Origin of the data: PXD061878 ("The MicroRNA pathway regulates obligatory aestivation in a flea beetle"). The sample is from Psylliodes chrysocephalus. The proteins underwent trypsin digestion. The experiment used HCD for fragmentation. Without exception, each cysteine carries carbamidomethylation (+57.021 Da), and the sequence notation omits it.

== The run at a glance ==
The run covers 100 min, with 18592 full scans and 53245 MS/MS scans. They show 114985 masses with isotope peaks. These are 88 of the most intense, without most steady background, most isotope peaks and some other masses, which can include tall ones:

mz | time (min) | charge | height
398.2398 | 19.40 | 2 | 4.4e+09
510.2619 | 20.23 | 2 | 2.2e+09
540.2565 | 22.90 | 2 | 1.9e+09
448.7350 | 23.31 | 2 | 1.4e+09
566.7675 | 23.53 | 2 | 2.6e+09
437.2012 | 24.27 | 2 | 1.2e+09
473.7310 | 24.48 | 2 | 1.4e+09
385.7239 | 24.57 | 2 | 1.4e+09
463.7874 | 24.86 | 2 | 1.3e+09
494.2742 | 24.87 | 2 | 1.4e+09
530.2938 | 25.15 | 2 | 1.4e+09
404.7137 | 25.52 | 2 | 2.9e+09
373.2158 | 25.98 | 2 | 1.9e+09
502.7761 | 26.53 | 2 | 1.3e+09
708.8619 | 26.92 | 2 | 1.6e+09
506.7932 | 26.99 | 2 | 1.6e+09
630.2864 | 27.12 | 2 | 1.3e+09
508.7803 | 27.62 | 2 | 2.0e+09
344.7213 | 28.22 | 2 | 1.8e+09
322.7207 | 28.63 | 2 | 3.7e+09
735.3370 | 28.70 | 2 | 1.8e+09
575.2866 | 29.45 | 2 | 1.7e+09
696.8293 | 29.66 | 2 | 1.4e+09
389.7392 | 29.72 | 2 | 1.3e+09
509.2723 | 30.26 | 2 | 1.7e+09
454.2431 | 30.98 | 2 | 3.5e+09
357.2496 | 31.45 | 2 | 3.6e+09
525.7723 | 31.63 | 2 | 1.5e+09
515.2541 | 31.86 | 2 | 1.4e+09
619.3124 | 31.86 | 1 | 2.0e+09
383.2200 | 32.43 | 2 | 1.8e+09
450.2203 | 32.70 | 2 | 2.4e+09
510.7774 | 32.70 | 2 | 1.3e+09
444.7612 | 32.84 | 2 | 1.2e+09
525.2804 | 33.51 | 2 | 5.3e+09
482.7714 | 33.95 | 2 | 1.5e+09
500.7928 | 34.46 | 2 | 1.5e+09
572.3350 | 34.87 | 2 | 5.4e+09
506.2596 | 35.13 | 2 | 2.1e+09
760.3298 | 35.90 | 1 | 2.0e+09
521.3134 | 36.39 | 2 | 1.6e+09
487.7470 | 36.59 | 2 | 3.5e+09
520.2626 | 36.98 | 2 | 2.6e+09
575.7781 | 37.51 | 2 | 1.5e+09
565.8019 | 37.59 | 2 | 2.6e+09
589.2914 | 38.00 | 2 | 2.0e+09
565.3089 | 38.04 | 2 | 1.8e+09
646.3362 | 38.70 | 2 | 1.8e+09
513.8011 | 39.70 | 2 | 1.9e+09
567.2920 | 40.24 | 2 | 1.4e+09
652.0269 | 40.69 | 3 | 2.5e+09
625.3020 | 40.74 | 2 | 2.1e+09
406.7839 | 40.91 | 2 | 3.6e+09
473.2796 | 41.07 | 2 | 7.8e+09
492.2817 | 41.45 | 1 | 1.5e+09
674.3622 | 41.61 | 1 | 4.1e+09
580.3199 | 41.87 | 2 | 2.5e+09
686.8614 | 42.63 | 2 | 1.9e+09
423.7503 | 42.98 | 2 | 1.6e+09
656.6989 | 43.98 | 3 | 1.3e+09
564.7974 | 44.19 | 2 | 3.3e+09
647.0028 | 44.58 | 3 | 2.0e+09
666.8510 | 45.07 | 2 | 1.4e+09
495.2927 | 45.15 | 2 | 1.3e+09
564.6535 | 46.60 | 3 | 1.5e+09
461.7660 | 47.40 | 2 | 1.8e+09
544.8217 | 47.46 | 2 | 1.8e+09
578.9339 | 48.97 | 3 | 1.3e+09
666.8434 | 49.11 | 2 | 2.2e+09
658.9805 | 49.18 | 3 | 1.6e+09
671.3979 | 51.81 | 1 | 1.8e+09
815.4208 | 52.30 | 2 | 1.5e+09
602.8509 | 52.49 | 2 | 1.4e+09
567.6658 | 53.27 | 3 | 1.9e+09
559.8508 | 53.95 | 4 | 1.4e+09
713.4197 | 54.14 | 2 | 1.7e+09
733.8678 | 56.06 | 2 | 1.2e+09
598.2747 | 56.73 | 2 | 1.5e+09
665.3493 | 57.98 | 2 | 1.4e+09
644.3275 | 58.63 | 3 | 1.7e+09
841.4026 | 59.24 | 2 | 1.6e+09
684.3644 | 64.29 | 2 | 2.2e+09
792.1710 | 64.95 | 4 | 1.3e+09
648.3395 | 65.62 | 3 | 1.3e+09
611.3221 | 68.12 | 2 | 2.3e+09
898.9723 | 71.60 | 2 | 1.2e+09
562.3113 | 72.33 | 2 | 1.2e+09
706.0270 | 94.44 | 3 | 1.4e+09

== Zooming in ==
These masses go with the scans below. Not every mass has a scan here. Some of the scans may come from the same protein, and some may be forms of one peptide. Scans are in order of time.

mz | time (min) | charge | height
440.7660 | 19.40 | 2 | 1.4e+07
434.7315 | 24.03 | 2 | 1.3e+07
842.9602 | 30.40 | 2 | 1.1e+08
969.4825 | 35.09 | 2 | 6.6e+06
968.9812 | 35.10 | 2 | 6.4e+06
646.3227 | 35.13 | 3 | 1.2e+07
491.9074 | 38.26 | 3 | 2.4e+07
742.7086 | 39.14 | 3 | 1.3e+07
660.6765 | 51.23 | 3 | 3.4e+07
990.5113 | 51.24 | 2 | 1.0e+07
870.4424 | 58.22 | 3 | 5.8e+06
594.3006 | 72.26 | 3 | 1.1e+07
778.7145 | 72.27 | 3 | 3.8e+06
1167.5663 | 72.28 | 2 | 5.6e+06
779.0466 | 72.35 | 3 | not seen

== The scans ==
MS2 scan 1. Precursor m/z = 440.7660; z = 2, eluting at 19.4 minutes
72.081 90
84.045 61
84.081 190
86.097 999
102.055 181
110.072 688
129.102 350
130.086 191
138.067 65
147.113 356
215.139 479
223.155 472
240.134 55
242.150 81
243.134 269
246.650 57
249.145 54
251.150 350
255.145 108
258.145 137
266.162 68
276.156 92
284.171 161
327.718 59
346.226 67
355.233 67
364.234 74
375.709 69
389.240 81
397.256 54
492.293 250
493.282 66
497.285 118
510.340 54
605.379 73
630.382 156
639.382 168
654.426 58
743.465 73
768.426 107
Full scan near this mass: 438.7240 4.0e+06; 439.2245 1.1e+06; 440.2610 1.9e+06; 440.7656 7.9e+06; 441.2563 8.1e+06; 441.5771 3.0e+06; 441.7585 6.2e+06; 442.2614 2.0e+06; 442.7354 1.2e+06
Assignment: HILQIEK (very strong, 99%)
Fragment assignments: 84.05 E-H2O immonium; 84.08 K-NH3 immonium; 86.10 L/I immonium; 102.06 E immonium; 110.07 H immonium; 129.10 y1-H2O; 130.09 y1-NH3; 147.11 y1; 223.16 a2; 242.15 int(LQ); 246.65 b4++; 251.15 b2; 258.15 y2-H2O; 276.16 y2; 346.23 b3-H2O; 355.23 int(ILQ); 364.23 b3; 389.24 y3; 492.29 b4; 605.38 b5; 630.38 y5; 743.47 y6
Probably mixed in: LEELLHK, 2+, precursor 441.26. Ions: 243.13 b2; 284.17 y2; 397.26 y3; 510.34 y4; 639.38 y5; 768.43 y6

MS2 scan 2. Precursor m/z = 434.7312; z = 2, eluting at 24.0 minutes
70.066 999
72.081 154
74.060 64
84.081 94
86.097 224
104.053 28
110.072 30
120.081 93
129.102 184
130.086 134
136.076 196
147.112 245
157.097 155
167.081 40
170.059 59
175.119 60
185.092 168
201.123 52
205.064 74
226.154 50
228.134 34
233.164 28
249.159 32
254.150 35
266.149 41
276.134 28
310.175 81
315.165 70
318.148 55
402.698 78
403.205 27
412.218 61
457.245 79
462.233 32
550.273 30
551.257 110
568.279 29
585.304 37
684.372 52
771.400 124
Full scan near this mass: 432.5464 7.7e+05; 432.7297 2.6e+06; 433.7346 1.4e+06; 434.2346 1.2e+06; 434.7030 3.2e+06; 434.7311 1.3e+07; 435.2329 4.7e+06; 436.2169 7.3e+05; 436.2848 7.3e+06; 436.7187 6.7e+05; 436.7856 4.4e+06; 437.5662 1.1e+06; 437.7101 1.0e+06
Assignment: PSVQFYK (very strong, 99%)
Fragment assignments: 70.07 P immonium; 72.08 V immonium; 84.08 K-NH3 immonium; 120.08 F immonium; 129.10 y1-H2O; 130.09 y1-NH3; 136.08 Y immonium; 147.11 y1; 157.10 a2; 167.08 b2-H2O; 185.09 b2; 228.13 int(VQ); 266.15 b3-H2O; 276.13 int(QF); 310.18 y2; 315.17 int(SVQ); 412.22 b4; 457.25 y3; 462.23 int(SVQF); 568.28 y4-NH3; 585.30 y4; 684.37 y5; 771.40 y6

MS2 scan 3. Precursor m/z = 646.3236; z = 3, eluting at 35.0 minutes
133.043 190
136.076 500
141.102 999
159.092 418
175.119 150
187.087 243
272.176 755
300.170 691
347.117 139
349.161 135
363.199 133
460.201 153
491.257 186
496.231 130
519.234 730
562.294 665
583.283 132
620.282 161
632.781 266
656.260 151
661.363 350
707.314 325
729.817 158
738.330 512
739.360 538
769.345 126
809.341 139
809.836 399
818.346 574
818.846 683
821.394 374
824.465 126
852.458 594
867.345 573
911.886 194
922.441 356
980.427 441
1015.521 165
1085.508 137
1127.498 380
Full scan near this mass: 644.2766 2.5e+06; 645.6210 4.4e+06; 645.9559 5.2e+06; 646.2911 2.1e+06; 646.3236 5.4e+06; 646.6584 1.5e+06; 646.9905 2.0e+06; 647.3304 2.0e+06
Assignment: VRPDDVGLYTCVAQTSR (very strong, 99%)
Fragment assignments: 133.04 C(cam) immonium; 136.08 Y immonium; 175.12 y1; 363.20 y3; 491.26 y4; 562.29 y5; 583.28 b5; 661.36 y6; 821.39 y7; 824.47 a8; 852.46 b8; 922.44 y8; 1015.52 b9; 1085.51 y9
Probably mixed in: IWCPNHFICSTPSCR, 3+, precursor 645.62. Ions: 300.17 b2; 460.20 b3; 519.23 y4; 620.28 y5; 707.31 y6; 867.35 y7; 980.43 y8; 1127.50 y9

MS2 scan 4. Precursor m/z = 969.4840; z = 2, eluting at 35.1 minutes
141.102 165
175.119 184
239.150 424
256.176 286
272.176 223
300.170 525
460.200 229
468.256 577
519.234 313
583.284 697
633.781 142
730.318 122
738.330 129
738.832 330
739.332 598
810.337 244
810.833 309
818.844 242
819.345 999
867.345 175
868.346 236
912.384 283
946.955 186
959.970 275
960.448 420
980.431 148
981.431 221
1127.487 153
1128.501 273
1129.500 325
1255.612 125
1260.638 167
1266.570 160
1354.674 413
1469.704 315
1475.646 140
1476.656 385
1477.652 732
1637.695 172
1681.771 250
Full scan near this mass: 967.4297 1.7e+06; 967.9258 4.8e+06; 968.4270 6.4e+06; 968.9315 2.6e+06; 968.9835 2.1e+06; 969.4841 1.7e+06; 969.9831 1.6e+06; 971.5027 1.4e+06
Assignment: VRPDDVGLYTCVAQTSR via the M+1 peak (strong, 90%)
Fragment assignments: 175.12 y1; 239.15 b2-NH3; 256.18 b2; 468.26 b4; 583.28 b5; 959.97 parent-H2O++; 1255.61 y11; 1354.67 y12; 1469.70 y13; 1681.77 y15

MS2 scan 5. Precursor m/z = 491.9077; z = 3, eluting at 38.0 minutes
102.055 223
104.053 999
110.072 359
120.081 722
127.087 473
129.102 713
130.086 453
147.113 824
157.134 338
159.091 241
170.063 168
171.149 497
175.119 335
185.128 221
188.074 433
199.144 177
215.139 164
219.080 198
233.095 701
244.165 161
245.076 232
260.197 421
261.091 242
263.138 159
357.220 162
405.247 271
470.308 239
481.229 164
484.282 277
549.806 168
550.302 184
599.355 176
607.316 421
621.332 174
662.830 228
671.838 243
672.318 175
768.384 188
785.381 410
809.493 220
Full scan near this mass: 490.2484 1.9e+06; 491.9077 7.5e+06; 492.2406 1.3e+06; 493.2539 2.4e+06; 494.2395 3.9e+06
Assignment: MEDMSAHADLLLK (very strong, 99%)
Fragment assignments: 102.06 E immonium; 104.05 M immonium; 110.07 H immonium; 129.10 y1-H2O; 130.09 y1-NH3; 147.11 y1; 219.08 int(MS); 233.10 a2; 245.08 int(ED); 260.20 y2; 261.09 b2; 405.25 y7++; 484.28 y9++; 549.81 y10++; 607.32 y11++; 662.83 y12-H2O++; 671.84 y12++; 809.49 y7

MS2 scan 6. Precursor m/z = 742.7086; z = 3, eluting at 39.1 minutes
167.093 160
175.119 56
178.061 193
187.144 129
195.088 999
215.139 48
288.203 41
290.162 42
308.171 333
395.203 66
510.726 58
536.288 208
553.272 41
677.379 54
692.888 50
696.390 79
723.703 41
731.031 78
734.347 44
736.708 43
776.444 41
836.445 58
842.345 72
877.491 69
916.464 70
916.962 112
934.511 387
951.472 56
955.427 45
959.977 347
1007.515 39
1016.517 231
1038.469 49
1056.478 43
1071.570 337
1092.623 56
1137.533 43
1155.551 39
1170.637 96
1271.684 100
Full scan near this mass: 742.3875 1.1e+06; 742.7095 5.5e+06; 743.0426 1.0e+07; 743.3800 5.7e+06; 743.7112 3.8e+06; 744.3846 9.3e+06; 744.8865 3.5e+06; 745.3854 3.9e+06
Assignment: GHISCSAELTVHGTVNQLFR (very strong, 99%)
Fragment assignments: 167.09 a2; 175.12 y1; 187.14 int(LT-CO); 195.09 b2; 215.14 int(LT); 290.16 b3-H2O; 308.17 b3; 395.20 b4; 536.29 y9++; 677.38 y5; 692.89 y12++; 723.70 y19+++; 736.71 parent-H2O+++; 776.44 y6; 836.45 y15++; 842.35 b8; 877.49 y7; 916.46 y16++; 916.96 y16++ 13C; 934.51 y8; 955.43 b9; 959.98 y17++; 1007.52 y18-H2O++; 1016.52 y18++; 1038.47 b10-H2O; 1056.48 b10; 1071.57 y9; 1137.53 b11-H2O; 1155.55 b11; 1170.64 y10; 1271.68 y11

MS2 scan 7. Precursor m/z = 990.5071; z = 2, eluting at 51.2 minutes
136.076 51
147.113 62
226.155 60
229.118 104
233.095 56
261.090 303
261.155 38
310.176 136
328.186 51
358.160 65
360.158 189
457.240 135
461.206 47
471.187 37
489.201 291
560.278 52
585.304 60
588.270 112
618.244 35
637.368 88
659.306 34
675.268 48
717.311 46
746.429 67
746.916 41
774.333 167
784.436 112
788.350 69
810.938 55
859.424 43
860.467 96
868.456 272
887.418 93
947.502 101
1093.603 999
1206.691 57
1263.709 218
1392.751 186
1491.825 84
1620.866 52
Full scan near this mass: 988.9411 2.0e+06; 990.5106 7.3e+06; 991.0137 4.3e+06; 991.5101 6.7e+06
Relative to scan 2, the neutral mass is about 1111.55 Da heavier. Recurring here: scan 2's y1, y2, y3 and y4.
Assignment: MEVEVEGIPKPSVQFYK (very strong, 99%)
Fragment assignments: 136.08 Y immonium; 147.11 y1; 226.16 int(PK); 229.12 int(EV); 233.10 a2; 261.09 b2; 310.18 y2; 328.19 int(VEV); 358.16 int(EVE); 360.16 b3; 457.24 y3; 461.21 a4; 471.19 b4-H2O; 489.20 b4; 560.28 a5; 585.30 y4; 588.27 b5; 637.37 int(PKPSVQ); 717.31 b6; 774.33 b7; 810.94 y14++; 859.42 a8; 860.47 y15++; 868.46 y7; 887.42 b8; 1093.60 y9; 1206.69 y10; 1263.71 y11; 1392.75 y12; 1491.83 y13; 1620.87 y14

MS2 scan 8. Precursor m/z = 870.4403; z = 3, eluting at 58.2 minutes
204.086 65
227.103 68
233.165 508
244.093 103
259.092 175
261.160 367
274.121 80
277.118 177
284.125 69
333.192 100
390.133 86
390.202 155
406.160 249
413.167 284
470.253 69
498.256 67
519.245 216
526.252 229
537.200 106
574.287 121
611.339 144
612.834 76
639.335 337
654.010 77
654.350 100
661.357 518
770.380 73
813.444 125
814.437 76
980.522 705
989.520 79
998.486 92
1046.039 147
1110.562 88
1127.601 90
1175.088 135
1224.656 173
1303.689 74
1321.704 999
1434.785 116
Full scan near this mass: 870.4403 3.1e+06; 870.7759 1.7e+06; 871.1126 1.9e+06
Assignment: IFEEMPEGEILPPGEKPVFHWK (very strong, 99%)
Fragment assignments: 227.10 int(PE); 233.17 a2; 259.09 int(EE); 261.16 b2; 277.12 int(FE); 284.13 int(PEG); 333.19 y2; 390.13 int(EEM); 390.20 b3; 406.16 int(FEE); 413.17 int(PEGE); 470.25 y3; 519.25 b4; 526.25 int(PEGEI); 537.20 int(FEEM); 612.83 y10++; 639.34 int(PEGEIL); 661.36 y11++; 813.44 y6; 980.52 y17++; 1046.04 y18++; 1110.56 y19++; 1127.60 y9; 1175.09 y20++; 1224.66 y10; 1303.69 y11-H2O; 1321.70 y11; 1434.79 y12

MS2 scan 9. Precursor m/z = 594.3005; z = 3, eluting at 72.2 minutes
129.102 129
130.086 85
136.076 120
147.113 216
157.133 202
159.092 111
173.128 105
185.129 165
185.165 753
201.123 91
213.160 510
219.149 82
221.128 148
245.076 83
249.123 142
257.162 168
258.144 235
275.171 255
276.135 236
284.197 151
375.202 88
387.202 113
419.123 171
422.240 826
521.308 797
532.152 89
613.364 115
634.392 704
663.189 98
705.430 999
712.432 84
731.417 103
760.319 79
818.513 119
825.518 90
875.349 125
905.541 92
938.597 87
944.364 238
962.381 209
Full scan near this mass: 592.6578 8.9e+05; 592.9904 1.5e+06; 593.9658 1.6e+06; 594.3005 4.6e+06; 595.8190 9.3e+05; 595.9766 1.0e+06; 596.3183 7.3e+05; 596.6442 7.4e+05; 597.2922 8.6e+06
Assignment: VLMGDDEDSLALVFQK via the M+1 peak (very strong, 99%)
Fragment assignments: 129.10 y1-H2O; 130.09 y1-NH3; 147.11 y1; 157.13 int(LA-CO); 173.13 int(SL-CO); 185.13 int(LA); 185.17 a2; 201.12 int(SL); 213.16 b2; 245.08 int(DE); 257.16 y2-H2O; 258.14 y2-NH3; 275.17 y2; 276.14 int(FQ); 284.20 int(ALV); 375.20 int(VFQ); 419.12 int(MGDD); 422.24 y3; 521.31 y4; 634.39 y5; 705.43 y6; 760.32 b7; 818.51 y7; 875.35 b8; 905.54 y8; 944.36 b9-H2O; 962.38 b9

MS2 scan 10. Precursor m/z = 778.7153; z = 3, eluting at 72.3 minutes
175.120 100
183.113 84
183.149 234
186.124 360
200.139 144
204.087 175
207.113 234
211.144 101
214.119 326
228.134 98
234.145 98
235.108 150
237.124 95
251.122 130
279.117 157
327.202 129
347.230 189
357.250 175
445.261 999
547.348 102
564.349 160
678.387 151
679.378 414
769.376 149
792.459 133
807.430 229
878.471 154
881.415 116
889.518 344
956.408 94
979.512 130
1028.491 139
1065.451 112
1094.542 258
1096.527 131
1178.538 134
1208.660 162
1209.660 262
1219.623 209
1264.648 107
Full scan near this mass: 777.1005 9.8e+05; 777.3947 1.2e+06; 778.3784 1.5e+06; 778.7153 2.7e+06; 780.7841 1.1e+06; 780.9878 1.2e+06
Assignment: YTFTAENELGIDTAEMSLTVK via the M+1 peak (strong, 90%)
Fragment assignments: 237.12 a2; 347.23 y3; 547.35 y5; 678.39 y6; 807.43 y7; 878.47 y8; 956.41 b8; 979.51 y9; 1094.54 y10; 1264.65 y12

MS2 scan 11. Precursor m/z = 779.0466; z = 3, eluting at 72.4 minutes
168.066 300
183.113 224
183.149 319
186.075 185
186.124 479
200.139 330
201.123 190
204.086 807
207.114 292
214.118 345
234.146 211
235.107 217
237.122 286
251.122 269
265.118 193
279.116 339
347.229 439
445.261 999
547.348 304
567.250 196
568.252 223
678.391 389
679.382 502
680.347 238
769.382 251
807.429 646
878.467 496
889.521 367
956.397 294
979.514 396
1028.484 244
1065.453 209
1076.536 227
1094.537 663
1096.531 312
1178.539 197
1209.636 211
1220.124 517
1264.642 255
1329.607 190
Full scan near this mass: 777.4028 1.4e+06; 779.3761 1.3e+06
Assignment: YTFTAENELGIDTAEMSLTVK via the M+2 peak (very strong, 99%)
Fragment assignments: 237.12 a2; 265.12 b2; 347.23 y3; 547.35 y5; 678.39 y6; 807.43 y7; 878.47 y8; 956.40 b8; 979.51 y9; 1076.54 y10-H2O; 1094.54 y10; 1264.64 y12

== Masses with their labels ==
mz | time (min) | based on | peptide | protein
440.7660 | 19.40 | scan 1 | HILQIEK | Obscurin (A0A9P0GFX6)
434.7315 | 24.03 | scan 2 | PSVQFYK | Obscurin (A0A9P0GFX6)
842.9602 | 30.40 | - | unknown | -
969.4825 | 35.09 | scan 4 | VRPDDVGLYTCVAQTSR via the M+1 peak | Obscurin (A0A9P0GFX6)
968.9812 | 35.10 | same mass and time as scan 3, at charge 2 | VRPDDVGLYTCVAQTSR | Obscurin (A0A9P0GFX6)
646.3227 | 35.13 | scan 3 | VRPDDVGLYTCVAQTSR | Obscurin (A0A9P0GFX6)
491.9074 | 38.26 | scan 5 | MEDMSAHADLLLK | Obscurin (A0A9P0GFX6)
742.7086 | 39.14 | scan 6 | GHISCSAELTVHGTVNQLFR | Obscurin (A0A9P0GFX6)
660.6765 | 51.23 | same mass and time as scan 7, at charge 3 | MEVEVEGIPKPSVQFYK | Obscurin (A0A9P0GFX6)
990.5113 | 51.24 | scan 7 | MEVEVEGIPKPSVQFYK | Obscurin (A0A9P0GFX6)
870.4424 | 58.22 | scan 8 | IFEEMPEGEILPPGEKPVFHWK | Obscurin (A0A9P0GFX6)
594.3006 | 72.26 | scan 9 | VLMGDDEDSLALVFQK via the M+1 peak | Obscurin (A0A9P0GFX6)
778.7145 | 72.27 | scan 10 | YTFTAENELGIDTAEMSLTVK via the M+1 peak | Obscurin (A0A9P0GFX6)
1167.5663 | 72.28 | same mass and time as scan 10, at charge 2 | YTFTAENELGIDTAEMSLTVK via the M+1 peak | Obscurin (A0A9P0GFX6)
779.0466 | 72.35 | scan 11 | YTFTAENELGIDTAEMSLTVK via the M+2 peak | Obscurin (A0A9P0GFX6)

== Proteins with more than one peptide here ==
- Scans 1, 2, 3, 4, 5, 6, 7, 8, 9, 10 and 11: 9 peptides of Obscurin (PSYICH_LOCUS8494, A0A9P0GFX6). These scans cover residues 1157-1178, 1192-1244, 1320-1340, 1349-1378 and 1398-1404 of its 4436 residues.